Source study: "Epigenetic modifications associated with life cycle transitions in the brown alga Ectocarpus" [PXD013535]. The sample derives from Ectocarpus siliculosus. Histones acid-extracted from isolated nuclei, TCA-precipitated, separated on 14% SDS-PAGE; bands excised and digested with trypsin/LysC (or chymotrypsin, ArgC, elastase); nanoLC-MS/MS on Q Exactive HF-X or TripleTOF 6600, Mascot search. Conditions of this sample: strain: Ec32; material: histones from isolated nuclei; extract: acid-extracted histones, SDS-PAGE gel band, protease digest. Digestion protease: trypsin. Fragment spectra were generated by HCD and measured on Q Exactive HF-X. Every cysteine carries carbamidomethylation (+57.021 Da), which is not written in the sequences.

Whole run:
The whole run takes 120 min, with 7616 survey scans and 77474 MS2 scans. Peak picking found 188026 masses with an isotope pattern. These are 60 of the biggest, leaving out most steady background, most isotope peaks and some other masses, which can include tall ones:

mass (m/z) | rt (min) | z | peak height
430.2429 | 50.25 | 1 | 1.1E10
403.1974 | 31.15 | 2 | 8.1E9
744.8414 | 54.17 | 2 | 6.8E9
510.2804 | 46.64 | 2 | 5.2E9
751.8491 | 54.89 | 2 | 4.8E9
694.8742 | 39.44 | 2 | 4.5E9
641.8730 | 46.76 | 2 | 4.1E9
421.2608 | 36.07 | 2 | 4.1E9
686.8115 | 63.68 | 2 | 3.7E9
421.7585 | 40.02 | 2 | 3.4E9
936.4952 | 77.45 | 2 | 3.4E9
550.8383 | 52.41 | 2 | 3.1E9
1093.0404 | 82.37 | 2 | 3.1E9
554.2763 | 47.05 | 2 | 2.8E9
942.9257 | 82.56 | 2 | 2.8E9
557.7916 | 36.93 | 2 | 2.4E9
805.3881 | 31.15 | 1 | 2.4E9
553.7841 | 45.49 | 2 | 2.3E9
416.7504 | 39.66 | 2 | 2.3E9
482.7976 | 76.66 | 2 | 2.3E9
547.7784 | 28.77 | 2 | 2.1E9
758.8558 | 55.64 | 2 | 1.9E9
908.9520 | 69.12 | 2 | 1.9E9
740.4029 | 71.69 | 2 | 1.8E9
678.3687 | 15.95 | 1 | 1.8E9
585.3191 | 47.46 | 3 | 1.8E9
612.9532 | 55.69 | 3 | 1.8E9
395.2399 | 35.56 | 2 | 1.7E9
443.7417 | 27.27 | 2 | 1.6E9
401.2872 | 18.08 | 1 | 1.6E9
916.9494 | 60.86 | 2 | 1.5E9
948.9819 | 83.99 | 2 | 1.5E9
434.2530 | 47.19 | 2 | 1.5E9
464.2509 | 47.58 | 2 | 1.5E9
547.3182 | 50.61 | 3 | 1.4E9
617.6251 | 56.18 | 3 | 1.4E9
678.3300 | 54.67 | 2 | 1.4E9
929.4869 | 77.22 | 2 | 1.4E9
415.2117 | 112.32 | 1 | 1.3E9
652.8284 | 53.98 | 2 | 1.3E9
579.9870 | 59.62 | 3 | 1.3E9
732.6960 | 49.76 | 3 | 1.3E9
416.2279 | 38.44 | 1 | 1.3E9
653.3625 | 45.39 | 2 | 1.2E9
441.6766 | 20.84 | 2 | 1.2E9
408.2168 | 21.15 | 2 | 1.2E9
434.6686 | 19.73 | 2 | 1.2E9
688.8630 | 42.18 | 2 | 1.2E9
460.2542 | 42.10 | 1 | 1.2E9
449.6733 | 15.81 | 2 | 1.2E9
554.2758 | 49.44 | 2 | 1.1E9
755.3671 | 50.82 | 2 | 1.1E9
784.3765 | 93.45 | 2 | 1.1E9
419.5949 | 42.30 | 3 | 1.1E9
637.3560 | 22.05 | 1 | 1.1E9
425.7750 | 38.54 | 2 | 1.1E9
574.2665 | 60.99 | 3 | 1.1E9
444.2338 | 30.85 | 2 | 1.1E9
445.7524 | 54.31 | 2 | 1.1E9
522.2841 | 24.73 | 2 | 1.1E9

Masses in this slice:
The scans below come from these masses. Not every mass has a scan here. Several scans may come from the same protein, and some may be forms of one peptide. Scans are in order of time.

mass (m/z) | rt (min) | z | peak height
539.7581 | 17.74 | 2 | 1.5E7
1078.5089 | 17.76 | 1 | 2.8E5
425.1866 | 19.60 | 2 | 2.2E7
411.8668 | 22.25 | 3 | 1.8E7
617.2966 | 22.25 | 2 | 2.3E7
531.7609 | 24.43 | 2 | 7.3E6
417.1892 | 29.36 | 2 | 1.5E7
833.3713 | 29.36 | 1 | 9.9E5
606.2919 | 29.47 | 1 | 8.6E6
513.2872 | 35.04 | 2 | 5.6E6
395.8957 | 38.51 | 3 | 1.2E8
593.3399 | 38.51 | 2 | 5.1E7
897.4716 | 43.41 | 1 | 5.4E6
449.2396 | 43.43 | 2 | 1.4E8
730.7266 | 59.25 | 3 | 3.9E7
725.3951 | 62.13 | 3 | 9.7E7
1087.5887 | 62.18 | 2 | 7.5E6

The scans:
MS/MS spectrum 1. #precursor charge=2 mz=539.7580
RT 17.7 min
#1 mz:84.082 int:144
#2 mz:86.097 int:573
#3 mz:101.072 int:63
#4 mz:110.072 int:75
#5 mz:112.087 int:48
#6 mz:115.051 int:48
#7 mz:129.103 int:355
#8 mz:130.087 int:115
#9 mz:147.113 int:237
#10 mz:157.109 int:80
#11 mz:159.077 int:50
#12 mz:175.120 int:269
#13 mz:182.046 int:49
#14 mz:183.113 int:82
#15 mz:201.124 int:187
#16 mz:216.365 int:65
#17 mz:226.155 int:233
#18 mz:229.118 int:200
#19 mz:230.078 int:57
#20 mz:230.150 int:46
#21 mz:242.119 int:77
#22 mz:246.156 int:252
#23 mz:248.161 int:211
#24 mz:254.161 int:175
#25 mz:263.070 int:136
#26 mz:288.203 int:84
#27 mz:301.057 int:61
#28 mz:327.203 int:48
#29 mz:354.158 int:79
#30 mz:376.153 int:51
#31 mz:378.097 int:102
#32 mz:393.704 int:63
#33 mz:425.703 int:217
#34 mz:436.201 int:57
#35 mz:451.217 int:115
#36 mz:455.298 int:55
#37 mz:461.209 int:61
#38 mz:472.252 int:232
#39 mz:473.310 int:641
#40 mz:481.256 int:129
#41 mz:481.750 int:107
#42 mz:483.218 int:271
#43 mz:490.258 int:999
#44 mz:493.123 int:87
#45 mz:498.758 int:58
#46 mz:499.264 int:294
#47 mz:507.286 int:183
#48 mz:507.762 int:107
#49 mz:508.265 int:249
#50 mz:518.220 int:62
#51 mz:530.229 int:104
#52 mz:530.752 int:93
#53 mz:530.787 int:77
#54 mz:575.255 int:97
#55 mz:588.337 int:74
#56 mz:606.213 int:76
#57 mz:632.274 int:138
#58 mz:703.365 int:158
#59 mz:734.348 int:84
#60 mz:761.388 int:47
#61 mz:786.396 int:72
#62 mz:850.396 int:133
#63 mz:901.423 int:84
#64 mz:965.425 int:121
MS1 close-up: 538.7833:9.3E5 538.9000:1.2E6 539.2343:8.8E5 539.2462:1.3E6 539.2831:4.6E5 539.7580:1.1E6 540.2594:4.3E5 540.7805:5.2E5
Assignments: immonium K-NH3 (84.082); immonium L/I (86.097); y1-H2O (129.103); y1-NH3 (130.087); y1 (147.113); a2 (201.124); b2 (229.118); y2-H2O (230.150); y2 (248.161); int PKT (327.203); b3 (376.153); int DM(ox)D (378.097); y7-CH4SO²⁺ (393.704); y7²⁺ (425.703); y8-CH4SO²⁺ (451.217); y4-H2O (455.298); y4 (473.310); y8²⁺ (483.218); int DM(ox)DD (493.123); p-CH4SO²⁺ (507.762); p-H2O²⁺ (530.752); y5 (588.337); b5 (606.213); y6 (703.365); y7-CH4SO (786.396); y7 (850.396); y8-CH4SO (901.423); y8 (965.425)
ID: LDM(ox)DDPKTK
Probability correct: 99%

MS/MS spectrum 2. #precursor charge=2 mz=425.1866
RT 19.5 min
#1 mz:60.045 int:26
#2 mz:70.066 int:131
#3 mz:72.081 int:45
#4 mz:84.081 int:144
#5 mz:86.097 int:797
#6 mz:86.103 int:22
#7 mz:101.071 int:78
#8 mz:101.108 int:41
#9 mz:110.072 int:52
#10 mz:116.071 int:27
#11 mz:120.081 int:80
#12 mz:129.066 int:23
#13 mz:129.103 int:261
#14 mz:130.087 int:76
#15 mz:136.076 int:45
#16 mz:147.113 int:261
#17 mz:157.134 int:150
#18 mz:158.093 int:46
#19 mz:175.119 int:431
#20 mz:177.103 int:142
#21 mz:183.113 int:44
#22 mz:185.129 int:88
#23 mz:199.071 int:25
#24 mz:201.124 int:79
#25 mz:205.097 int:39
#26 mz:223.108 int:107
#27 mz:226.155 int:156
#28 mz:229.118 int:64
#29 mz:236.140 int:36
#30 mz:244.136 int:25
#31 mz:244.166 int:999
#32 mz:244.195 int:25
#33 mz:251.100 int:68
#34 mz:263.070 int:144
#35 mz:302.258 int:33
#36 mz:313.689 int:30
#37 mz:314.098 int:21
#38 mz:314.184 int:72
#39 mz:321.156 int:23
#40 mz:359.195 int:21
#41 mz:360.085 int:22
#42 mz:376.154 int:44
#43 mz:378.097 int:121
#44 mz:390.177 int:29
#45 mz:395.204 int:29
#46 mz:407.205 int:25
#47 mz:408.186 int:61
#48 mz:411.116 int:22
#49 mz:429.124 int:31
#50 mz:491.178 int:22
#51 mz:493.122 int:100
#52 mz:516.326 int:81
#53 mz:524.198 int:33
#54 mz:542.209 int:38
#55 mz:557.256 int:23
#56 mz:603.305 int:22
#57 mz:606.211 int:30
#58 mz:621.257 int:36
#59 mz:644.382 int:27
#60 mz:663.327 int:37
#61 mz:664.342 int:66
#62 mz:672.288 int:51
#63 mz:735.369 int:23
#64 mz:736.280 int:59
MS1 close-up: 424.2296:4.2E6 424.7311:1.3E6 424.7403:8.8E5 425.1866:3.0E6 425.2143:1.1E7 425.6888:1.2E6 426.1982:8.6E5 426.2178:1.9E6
Relative to scan 1, the neutral mass is about 229.14 Da lighter. Shared peaks include scan 1's b2, b3, b5 and y1. Shifted by that mass: scan 1's y4 to 244.166 (y2 here), y5 to 359.195 (y3 here), y7 to 621.257 (y5 here), y8 to 736.280 (y6 here).
Assignments: immonium P (70.066); immonium K-NH3 (84.081); immonium L/I (86.097); immonium K (101.108); y1-H2O (129.103); y1-NH3 (130.087); y1 (147.113); a2 (201.124); y2-H2O (226.155); b2 (229.118); y2 (244.166); int DM(ox) (263.070); y3 (359.195); b3 (376.154); int DM(ox)D (378.097); b4 (491.178); int DM(ox)DD (493.122); b5-CH4SO (542.209); y5-CH4SO (557.256); b5 (606.211); y5 (621.257); y6-CH4SO (672.288); y6 (736.280)
ID: LDM(ox)DDPK
Probability correct: 99%

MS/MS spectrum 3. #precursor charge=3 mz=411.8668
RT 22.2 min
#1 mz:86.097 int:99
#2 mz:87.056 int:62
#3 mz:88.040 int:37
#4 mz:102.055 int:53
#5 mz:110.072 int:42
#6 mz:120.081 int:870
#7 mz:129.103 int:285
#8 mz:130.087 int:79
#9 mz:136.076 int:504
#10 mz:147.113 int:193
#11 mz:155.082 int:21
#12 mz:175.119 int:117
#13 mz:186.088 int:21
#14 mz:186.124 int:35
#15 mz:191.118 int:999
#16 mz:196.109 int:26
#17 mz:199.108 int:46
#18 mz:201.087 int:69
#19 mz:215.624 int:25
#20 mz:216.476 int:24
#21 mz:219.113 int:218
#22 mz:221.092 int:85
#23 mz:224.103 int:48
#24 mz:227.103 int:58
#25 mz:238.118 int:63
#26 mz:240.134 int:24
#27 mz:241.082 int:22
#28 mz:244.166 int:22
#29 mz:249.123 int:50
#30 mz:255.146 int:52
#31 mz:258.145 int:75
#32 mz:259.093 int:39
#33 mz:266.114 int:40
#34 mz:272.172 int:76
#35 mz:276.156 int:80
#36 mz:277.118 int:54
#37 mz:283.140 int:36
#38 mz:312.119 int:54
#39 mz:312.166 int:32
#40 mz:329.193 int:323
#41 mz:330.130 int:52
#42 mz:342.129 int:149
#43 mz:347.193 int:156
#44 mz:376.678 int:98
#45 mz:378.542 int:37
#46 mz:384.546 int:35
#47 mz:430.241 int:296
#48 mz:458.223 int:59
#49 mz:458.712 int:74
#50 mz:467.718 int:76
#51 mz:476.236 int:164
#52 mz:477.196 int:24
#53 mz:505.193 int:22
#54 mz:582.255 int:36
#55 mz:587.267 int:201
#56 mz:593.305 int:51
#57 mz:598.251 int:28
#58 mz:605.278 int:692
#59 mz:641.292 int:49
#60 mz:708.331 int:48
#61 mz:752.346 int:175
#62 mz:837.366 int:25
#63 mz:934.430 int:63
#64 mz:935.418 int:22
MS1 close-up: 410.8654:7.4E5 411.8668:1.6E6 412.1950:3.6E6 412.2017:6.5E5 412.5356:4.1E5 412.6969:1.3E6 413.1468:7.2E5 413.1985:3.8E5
Assignments: a1 (87.056); immonium D (88.040); immonium E (102.055); immonium Y (136.076); y1 (175.119); y4²⁺ (215.624); y2-NH3 (255.146); y2 (272.172); b3-NH3 (283.140); y3-NH3 (312.166); y3 (329.193); int PED (342.129); y4 (430.241); y8-H2O²⁺ (458.712); y8²⁺ (467.718); int PEDY (505.193); y5 (593.305); b6 (641.292); y6 (708.331); y8 (934.430)
ID: NGKPEDYTGPR
Probability correct: 99%
Another precursor seems to contribute: AFEEAEK [z=2] - y1 (147.113); b2 (219.113); y2 (276.156); y3 (347.193); y4 (476.236); b4 (477.196); y5 (605.278); y6 (752.346)

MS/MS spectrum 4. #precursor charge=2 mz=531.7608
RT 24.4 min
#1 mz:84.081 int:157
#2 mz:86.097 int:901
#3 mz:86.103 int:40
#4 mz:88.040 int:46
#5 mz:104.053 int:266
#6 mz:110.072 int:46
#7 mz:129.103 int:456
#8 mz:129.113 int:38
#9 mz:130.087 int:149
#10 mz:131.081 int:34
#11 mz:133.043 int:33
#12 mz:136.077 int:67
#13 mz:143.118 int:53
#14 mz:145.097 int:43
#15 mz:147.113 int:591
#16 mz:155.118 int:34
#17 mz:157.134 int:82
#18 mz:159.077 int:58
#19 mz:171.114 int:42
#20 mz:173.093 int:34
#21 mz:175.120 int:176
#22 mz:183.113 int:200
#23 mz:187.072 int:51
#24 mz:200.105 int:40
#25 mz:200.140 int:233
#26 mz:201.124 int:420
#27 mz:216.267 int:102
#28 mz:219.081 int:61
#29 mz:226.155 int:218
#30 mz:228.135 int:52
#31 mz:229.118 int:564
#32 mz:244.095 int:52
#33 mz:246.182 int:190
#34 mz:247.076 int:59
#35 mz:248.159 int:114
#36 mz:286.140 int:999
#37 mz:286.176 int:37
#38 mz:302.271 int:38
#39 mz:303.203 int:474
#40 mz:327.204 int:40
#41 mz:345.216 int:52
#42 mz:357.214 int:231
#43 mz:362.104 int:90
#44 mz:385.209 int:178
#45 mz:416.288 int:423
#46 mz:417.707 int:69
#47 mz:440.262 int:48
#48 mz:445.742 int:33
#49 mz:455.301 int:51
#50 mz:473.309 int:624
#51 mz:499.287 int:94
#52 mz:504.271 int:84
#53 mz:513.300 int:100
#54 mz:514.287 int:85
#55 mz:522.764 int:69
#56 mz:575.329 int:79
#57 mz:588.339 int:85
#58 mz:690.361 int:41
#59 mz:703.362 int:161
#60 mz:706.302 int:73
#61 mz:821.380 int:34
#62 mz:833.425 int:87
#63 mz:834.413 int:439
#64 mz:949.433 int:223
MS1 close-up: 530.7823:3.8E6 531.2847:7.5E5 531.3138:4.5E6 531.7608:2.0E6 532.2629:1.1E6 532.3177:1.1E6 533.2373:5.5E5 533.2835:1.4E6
Relative to scan 1, this peptide measures about 15.99 Da lighter. Recurring here: scan 1's b2, y1, y2, y4, y5 and y6. Moved by the same mass, divided by the ion's charge: that scan's y7 to 834.413, y7²⁺ to 417.707, y8 to 949.433.
Assignments: immonium K-NH3 (84.081); immonium L/I (86.097); immonium D (88.040); immonium M (104.053); y1-H2O (129.103); y1-NH3 (130.087); y1 (147.113); a2 (201.124); int DM-CO (219.081); int PK (226.155); b2 (229.118); int DM (247.076); y2 (248.159); int PKT (327.204); int DMD (362.104); y7²⁺ (417.707); y4-H2O (455.301); y4 (473.309); p-H2O²⁺ (522.764); y5 (588.339); y6 (703.362); y7 (834.413); y8 (949.433)
ID: LDMDDPKTK
Probability correct: 99%

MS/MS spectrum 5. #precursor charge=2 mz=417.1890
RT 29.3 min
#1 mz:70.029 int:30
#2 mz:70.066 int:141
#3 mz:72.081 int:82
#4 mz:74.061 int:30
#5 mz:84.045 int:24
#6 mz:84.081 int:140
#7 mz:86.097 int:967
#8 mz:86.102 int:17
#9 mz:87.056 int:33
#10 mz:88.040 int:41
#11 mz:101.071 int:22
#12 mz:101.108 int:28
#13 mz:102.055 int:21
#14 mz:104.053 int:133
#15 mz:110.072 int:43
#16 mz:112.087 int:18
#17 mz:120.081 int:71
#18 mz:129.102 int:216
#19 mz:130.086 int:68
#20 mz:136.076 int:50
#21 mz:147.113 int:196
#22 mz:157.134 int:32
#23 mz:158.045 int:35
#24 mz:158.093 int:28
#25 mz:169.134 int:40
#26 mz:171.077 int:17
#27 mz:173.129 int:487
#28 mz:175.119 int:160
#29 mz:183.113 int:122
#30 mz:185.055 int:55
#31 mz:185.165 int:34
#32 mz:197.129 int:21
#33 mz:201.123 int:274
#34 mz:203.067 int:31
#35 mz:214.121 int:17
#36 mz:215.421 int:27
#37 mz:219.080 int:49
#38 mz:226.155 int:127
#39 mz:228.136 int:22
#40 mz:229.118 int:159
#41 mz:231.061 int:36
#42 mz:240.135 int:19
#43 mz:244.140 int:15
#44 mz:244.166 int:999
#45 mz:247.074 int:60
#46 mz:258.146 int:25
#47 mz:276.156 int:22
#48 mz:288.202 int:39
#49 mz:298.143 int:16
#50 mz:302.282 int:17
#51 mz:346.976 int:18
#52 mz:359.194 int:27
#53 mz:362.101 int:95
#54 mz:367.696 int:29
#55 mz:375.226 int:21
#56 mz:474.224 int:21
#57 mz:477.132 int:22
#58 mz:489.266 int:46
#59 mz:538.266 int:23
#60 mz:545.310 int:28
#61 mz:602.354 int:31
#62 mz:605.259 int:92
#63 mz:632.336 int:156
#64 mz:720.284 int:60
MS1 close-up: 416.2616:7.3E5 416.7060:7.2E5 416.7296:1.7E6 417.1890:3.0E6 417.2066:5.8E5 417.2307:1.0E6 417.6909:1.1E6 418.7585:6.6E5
Relative to scan 2, the neutral mass is about 16.00 Da lighter. Recurring here: that scan's b2, y1, y2 and y3. Shifted by that mass: that scan's y5 to 605.259, y6 to 720.284.
Assignments: immonium P (70.066); immonium K-NH3 (84.081); immonium L/I (86.097); immonium D (88.040); immonium K (101.108); immonium M (104.053); y1-H2O (129.102); y1-NH3 (130.086); y1 (147.113); a2 (201.123); int DD-CO (203.067); int DM-CO (219.080); y2-H2O (226.155); b2 (229.118); int DD (231.061); y2 (244.166); int DM (247.074); y3 (359.194); int DMD (362.101); y4 (474.224); int DMDD (477.132); y5 (605.259); y6 (720.284)
ID: LDMDDPK
Probability correct: 99%

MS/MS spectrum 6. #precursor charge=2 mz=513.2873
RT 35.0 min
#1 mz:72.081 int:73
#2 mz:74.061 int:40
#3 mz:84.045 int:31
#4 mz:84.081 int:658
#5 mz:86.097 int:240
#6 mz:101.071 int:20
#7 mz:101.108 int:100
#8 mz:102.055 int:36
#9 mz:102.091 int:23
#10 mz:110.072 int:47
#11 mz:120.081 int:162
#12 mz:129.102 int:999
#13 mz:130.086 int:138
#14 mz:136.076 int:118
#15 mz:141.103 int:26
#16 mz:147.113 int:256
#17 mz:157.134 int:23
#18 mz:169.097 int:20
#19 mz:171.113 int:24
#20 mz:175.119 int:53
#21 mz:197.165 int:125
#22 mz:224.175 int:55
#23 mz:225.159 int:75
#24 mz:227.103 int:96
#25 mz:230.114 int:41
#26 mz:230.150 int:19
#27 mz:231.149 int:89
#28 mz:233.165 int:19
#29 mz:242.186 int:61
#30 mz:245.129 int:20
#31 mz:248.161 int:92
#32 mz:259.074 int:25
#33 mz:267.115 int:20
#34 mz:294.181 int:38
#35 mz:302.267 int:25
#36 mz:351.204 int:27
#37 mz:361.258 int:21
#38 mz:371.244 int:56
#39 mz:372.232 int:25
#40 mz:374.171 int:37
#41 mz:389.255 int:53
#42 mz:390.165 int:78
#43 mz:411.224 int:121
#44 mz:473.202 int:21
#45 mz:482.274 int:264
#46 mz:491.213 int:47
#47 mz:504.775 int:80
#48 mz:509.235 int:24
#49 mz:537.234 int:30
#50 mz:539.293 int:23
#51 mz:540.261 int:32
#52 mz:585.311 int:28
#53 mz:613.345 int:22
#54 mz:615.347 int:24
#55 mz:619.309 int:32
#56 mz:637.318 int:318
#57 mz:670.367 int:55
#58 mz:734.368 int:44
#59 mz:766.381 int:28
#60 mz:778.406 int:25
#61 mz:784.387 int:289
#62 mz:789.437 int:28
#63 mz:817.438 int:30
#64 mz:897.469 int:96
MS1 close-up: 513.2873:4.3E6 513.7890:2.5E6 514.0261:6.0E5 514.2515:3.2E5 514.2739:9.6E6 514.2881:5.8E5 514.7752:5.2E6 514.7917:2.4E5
Assignments: immonium T (74.061); immonium E-H2O (84.045); immonium K-NH3 (84.081); immonium L/I (86.097); a1 (101.108); immonium E (102.055); immonium F (120.081); y1-H2O (129.102); y1-NH3 (130.086); immonium Y (136.076); y1 (147.113); b2-H2O (224.175); b2-NH3 (225.159); int PE (227.103); y2-H2O (230.150); b2 (242.186); int FP (245.129); y2 (248.161); a3 (361.258); b3-H2O (371.244); b3-NH3 (372.232); int FPE (374.171); b3 (389.255); int PEY (390.165); y3 (411.224); int PEYT (491.213); p-NH3²⁺ (504.775); int FPEY (537.234); y4 (540.261); b5 (615.347); y5-H2O (619.309); y5 (637.318); y6-H2O (766.381); b6 (778.406); y6 (784.387); y7 (897.469)
ID: KLFPEYTK
Probability correct: 99%

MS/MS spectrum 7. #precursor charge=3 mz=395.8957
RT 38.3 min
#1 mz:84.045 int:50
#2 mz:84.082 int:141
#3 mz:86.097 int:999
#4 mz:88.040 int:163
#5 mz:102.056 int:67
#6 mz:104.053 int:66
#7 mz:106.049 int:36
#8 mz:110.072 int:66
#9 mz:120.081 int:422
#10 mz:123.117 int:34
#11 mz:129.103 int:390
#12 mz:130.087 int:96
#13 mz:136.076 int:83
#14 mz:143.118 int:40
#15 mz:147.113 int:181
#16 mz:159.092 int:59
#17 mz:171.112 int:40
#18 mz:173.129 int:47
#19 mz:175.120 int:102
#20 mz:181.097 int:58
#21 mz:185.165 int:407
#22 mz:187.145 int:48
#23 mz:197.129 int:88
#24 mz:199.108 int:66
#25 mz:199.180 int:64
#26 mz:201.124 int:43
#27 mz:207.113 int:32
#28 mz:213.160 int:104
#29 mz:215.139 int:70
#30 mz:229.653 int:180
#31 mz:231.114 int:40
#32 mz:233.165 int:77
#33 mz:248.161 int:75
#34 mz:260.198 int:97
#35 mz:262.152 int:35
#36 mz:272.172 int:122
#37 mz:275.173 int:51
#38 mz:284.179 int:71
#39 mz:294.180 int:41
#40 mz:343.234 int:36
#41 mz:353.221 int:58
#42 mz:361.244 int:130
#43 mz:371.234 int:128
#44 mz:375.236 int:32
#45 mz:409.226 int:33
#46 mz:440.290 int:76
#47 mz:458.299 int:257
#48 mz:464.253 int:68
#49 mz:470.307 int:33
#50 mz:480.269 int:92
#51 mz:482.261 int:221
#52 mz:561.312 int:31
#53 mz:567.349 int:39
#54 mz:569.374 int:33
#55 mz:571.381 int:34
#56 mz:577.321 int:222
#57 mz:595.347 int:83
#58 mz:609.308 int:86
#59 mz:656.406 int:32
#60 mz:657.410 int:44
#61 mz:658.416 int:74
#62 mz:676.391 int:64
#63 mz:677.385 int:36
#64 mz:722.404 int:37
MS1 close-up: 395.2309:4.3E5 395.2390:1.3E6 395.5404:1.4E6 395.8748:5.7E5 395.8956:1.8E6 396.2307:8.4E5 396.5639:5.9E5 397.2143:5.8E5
Assignments: immonium E-H2O (84.045); immonium K-NH3 (84.082); immonium L/I (86.097); immonium D (88.040); a1 (102.056); y1-H2O (129.103); y1-NH3 (130.087); y1 (147.113); a2 (215.139); y4²⁺ (229.653); y2 (260.198); a3 (343.234); b3-H2O (353.221); y3 (361.244); b3 (371.234); y4-H2O (440.290); y4 (458.299); b4-H2O (482.261); b5-H2O (595.347)
ID: ELKEIDPTIK
Probability correct: 99%

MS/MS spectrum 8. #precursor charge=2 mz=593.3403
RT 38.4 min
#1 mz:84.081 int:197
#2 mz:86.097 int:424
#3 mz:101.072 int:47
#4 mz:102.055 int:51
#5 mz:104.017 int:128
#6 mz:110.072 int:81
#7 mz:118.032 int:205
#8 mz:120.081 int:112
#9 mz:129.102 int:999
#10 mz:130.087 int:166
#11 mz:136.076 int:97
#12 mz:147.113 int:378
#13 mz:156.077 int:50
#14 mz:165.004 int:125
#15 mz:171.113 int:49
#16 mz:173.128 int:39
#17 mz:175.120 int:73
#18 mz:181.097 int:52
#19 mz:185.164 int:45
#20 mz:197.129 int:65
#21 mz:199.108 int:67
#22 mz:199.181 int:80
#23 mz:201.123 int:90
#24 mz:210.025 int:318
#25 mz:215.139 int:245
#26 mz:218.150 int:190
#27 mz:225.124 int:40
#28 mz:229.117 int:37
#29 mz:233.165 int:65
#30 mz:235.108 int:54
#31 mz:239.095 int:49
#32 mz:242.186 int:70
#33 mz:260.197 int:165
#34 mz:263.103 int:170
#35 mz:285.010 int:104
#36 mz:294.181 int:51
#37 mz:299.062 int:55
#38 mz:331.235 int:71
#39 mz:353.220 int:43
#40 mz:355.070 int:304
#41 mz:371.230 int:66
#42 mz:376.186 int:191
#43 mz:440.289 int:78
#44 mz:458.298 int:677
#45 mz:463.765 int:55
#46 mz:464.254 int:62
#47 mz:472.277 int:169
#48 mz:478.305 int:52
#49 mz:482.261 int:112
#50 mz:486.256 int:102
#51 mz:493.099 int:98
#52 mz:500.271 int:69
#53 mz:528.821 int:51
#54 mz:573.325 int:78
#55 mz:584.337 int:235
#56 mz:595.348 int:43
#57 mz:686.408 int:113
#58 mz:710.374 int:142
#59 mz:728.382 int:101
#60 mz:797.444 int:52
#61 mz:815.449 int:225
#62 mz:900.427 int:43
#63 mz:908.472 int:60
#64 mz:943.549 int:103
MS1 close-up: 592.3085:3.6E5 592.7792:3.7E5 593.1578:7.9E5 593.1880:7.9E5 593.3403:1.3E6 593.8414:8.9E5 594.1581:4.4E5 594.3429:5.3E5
Same neutral mass as scan 7, at another charge and at about the same time. Shared peaks include that scan's b3, y1, y2 and y4.
Assignments: immonium K-NH3 (84.081); immonium L/I (86.097); a1 (102.055); y1-H2O (129.102); y1-NH3 (130.087); y1 (147.113); int PT-CO (171.113); int PT-H2O (181.097); int PT (199.108); int ID-CO (201.123); a2 (215.139); b2-H2O (225.124); int ID (229.117); y2-H2O (242.186); y2 (260.197); b3-H2O (353.220); b3 (371.230); y4-H2O (440.289); y4 (458.298); y8-NH3²⁺ (463.765); y8²⁺ (472.277); b4-H2O (482.261); int KEID (486.256); b4 (500.271); y9²⁺ (528.821); y5 (573.325); p-H2O²⁺ (584.337); b5-H2O (595.348); y6 (686.408); b6-H2O (710.374); b6 (728.382); y7-H2O (797.444); y7 (815.449); b8-H2O (908.472); y8 (943.549)
ID: ELKEIDPTIK
Probability correct: 99%

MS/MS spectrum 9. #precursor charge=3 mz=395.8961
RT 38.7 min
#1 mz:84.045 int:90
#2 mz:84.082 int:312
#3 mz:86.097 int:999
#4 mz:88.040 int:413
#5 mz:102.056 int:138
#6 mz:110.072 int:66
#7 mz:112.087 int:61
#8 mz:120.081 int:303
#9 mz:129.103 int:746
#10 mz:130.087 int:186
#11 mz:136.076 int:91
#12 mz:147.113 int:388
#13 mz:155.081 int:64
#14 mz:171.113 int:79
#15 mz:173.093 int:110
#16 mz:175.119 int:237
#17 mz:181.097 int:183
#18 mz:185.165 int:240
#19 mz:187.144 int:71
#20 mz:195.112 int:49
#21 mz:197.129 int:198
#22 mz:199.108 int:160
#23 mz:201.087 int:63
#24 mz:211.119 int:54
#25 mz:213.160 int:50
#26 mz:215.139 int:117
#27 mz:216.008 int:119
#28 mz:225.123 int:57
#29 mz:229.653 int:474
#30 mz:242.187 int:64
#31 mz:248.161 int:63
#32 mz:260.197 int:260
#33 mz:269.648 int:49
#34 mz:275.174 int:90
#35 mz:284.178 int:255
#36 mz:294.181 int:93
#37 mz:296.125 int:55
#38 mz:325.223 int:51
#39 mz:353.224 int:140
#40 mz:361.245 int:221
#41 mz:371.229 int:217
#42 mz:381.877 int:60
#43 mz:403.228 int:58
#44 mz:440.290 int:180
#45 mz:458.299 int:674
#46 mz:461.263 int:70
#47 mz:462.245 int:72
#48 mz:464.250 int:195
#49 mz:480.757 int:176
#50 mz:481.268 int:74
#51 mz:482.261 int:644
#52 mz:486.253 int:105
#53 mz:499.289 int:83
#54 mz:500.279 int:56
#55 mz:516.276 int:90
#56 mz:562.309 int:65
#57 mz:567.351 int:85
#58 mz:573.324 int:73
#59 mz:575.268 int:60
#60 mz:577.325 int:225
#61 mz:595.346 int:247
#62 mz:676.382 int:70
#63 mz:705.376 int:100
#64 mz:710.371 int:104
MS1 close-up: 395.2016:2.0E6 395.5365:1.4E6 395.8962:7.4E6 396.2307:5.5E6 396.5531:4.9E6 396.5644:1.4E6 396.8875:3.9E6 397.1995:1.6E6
The same neutral mass as scan 8, at another charge and at about the same time. The peaks in common include scan 8's b3, y1, y2, y4 and y5.
Assignments: immonium E-H2O (84.045); immonium K-NH3 (84.082); immonium L/I (86.097); immonium D (88.040); a1 (102.056); y1-H2O (129.103); y1-NH3 (130.087); y1 (147.113); int PT-CO (171.113); int PT-H2O (181.097); int PT (199.108); a2 (215.139); b2-H2O (225.123); y4²⁺ (229.653); y2-H2O (242.187); y2 (260.197); y3 (361.245); b3 (371.229); y4-H2O (440.290); y4 (458.299); b4-H2O (482.261); int KEID (486.253); y5 (573.324); b5-H2O (595.346); b6-H2O (710.371)
ID: ELKEIDPTIK
Probability correct: 99%

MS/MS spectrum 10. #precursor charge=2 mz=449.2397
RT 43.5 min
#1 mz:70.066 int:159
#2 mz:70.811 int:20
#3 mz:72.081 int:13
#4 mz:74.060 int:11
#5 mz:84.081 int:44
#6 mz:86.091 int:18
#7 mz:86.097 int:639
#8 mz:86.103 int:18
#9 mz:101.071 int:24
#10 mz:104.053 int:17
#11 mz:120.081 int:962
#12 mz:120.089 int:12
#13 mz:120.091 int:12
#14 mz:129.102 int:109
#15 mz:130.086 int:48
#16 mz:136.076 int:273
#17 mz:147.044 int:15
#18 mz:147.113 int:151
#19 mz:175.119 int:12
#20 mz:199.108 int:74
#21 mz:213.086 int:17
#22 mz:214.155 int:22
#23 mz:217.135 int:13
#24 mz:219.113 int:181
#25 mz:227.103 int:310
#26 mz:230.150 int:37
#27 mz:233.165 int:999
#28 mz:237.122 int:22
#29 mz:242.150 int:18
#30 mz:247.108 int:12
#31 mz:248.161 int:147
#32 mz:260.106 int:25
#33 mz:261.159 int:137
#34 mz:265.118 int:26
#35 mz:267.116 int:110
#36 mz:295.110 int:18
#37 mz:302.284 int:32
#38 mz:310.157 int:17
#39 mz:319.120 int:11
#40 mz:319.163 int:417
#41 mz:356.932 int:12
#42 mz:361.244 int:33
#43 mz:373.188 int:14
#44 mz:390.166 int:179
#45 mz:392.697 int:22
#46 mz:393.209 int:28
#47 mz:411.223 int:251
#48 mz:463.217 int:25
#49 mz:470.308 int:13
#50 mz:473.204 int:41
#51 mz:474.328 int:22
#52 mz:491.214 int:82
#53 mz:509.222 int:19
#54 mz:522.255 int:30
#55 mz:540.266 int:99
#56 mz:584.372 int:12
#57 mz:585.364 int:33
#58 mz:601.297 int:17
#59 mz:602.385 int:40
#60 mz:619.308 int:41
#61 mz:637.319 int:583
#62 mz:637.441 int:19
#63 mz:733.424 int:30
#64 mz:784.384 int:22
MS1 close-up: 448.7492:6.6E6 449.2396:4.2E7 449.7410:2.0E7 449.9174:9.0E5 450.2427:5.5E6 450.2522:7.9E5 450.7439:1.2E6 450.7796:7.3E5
Compared with scan 6, this peptide measures about 128.10 Da lighter. Shared peaks include that scan's y1, y2, y3, y4, y5 and y6. Moved by the same mass: scan 6's b3 to 261.159 (b2 here).
Assignments: immonium P (70.066); immonium T (74.060); immonium K-NH3 (84.081); immonium L/I (86.097); immonium F (120.081); y1-H2O (129.102); y1-NH3 (130.086); immonium Y (136.076); y1 (147.113); int PE-CO (199.108); int PE (227.103); y2-H2O (230.150); a2 (233.165); int YT-CO (237.122); int YT-H2O (247.108); y2 (248.161); b2 (261.159); int YT (265.118); y5-H2O²⁺ (310.157); y5²⁺ (319.163); int PEY (390.166); y6²⁺ (392.697); y3-H2O (393.209); y3 (411.223); int PEYT (491.214); y4-H2O (522.255); y4 (540.266); y5-H2O (619.308); y5 (637.319); y6 (784.384)
ID: LFPEYTK
Probability correct: 99%
Another precursor seems to contribute: YMQILTK [z=2] - b2 (295.110); y3 (361.244); y4 (474.328); y5 (602.385); y6 (733.424)

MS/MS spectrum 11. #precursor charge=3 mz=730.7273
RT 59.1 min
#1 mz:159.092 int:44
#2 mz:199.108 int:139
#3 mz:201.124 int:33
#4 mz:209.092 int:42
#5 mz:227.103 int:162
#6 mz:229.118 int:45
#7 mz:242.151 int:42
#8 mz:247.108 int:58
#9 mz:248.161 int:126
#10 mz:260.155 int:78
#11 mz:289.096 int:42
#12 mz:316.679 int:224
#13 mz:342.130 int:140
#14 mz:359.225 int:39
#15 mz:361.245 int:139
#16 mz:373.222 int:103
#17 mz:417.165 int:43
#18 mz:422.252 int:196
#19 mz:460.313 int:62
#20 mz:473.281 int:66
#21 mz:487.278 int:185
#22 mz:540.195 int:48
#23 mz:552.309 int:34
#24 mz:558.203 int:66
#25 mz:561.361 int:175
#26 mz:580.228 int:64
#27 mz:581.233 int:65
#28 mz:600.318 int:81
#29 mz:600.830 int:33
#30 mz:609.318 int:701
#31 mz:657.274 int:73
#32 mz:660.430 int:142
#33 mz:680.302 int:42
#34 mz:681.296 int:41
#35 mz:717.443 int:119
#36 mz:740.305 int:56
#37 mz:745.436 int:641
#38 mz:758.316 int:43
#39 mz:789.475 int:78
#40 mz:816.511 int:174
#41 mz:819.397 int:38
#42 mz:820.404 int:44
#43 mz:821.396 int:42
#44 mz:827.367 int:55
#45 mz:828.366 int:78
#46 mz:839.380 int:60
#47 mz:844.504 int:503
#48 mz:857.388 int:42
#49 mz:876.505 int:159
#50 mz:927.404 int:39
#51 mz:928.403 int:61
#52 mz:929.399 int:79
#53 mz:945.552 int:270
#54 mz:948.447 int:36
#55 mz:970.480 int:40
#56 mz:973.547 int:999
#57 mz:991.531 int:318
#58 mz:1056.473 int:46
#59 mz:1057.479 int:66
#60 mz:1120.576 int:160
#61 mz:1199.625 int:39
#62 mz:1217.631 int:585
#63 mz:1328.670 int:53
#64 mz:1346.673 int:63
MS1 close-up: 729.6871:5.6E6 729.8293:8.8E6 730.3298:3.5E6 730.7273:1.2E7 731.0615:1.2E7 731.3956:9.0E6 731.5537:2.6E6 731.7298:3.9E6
Assignments: int EP-CO (199.108); int VT (201.124); int EP-H2O (209.092); int EP (227.103); int VE (229.118); y2 (248.161); b5²⁺ (260.155); b6²⁺ (316.679); int PED (342.130); y3 (361.245); b7²⁺ (373.222); b4 (422.252); y4 (460.313); b9²⁺ (487.278); int PEDSE (558.203); y5 (561.361); y11²⁺ (609.318); int PEDSEV (657.274); y6 (660.430); a7 (717.443); b7 (745.436); y7 (789.475); a8 (816.511); b8 (844.504); y8 (876.505); a9 (945.552); b9 (973.547); y9 (991.531); y10 (1120.576); y11 (1217.631); y12-H2O (1328.670); y12 (1346.673)
ID: RPPAPP(ox)LVEPEDSEVTVLTK
Probability correct: 70%
Other contenders: RPPAP(ox)PLVEPEDSEVTVLTK (15%)
The site of the modification is ambiguous.

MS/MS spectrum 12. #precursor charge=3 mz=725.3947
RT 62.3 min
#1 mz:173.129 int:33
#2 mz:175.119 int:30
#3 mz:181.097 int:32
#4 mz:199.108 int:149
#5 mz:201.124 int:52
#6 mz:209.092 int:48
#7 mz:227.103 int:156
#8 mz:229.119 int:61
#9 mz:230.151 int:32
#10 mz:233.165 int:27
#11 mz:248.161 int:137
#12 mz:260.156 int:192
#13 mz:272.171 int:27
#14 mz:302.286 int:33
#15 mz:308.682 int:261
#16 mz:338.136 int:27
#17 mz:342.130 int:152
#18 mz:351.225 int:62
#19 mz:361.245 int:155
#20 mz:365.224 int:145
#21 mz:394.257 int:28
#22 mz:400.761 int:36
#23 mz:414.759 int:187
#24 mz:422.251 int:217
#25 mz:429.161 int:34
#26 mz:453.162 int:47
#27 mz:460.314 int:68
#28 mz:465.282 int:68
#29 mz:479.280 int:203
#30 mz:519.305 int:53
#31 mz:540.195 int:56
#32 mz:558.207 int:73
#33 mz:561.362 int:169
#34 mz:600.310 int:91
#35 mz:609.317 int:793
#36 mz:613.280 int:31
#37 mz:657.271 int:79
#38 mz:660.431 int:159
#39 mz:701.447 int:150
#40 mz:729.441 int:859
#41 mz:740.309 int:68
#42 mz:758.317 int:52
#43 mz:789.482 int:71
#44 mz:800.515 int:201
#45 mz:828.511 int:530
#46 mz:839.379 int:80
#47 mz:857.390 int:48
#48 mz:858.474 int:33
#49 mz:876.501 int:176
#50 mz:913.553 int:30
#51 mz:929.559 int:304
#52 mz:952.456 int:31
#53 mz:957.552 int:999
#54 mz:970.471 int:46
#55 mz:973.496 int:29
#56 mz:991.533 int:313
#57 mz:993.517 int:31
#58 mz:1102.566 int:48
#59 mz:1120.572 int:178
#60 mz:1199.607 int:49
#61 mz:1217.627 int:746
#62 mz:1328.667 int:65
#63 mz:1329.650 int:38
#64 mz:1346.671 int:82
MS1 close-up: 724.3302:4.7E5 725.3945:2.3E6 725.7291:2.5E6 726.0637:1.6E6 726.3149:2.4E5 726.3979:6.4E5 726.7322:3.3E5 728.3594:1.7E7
Assignments: int VT-CO (173.129); int EP-CO (199.108); int VT (201.124); int EP-H2O (209.092); int EP (227.103); int VE (229.119); y2-H2O (230.151); y2 (248.161); b5²⁺ (260.156); b6²⁺ (308.682); int PED (342.130); y3 (361.245); b7²⁺ (365.224); a4 (394.257); b8²⁺ (414.759); b4 (422.251); int PEDS (429.161); y4 (460.314); b9²⁺ (479.280); b5 (519.305); int PEDSE (558.207); y5 (561.362); y11-H2O²⁺ (600.310); y11²⁺ (609.317); int PEDSEV (657.271); y6 (660.431); a7 (701.447); b7 (729.441); a8 (800.515); b8 (828.511); y8 (876.501); a9 (929.559); b9 (957.552); y9 (991.533); y10-H2O (1102.566); y10 (1120.572); y11-H2O (1199.607); y11 (1217.627); y12-H2O (1328.667); y12-NH3 (1329.650); y12 (1346.671)
ID: RPPAPPLVEPEDSEVTVLTK
Probability correct: 99%

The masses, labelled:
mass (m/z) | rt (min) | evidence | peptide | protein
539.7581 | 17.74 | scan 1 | LDM(ox)DDPKTK | Pdi5
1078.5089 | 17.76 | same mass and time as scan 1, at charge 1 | LDM(ox)DDPKTK | Pdi5
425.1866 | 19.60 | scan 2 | LDM(ox)DDPK | Pdi5
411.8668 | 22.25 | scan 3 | NGKPEDYTGPR | Pdi5
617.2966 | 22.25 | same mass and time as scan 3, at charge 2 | NGKPEDYTGPR | Pdi5
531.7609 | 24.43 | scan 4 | LDMDDPKTK | Pdi5
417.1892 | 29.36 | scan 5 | LDMDDPK | Pdi5
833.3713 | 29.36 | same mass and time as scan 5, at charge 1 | LDMDDPK | Pdi5
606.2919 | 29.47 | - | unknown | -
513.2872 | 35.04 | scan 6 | KLFPEYTK | Pdi5
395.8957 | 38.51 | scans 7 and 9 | ELKEIDPTIK | Pdi5
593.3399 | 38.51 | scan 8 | ELKEIDPTIK | Pdi5
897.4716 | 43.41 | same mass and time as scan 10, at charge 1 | LFPEYTK | Pdi5
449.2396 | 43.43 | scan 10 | LFPEYTK | Pdi5
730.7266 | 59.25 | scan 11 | RPPAPP(ox)LVEPEDSEVTVLTK (site uncertain) | Pdi5
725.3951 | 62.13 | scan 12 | RPPAPPLVEPEDSEVTVLTK | Pdi5
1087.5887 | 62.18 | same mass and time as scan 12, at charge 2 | RPPAPPLVEPEDSEVTVLTK | Pdi5

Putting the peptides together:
- Scans 1, 2, 3, 4, 5, 6, 7, 8, 9, 10, 11 and 12: 7 peptides of protein disulfide-isomerase (Pdi5, D8LG24). These scans cover residues 158-177, 203-210, 214-223, 227-235 and 254-264 of its 294 residues.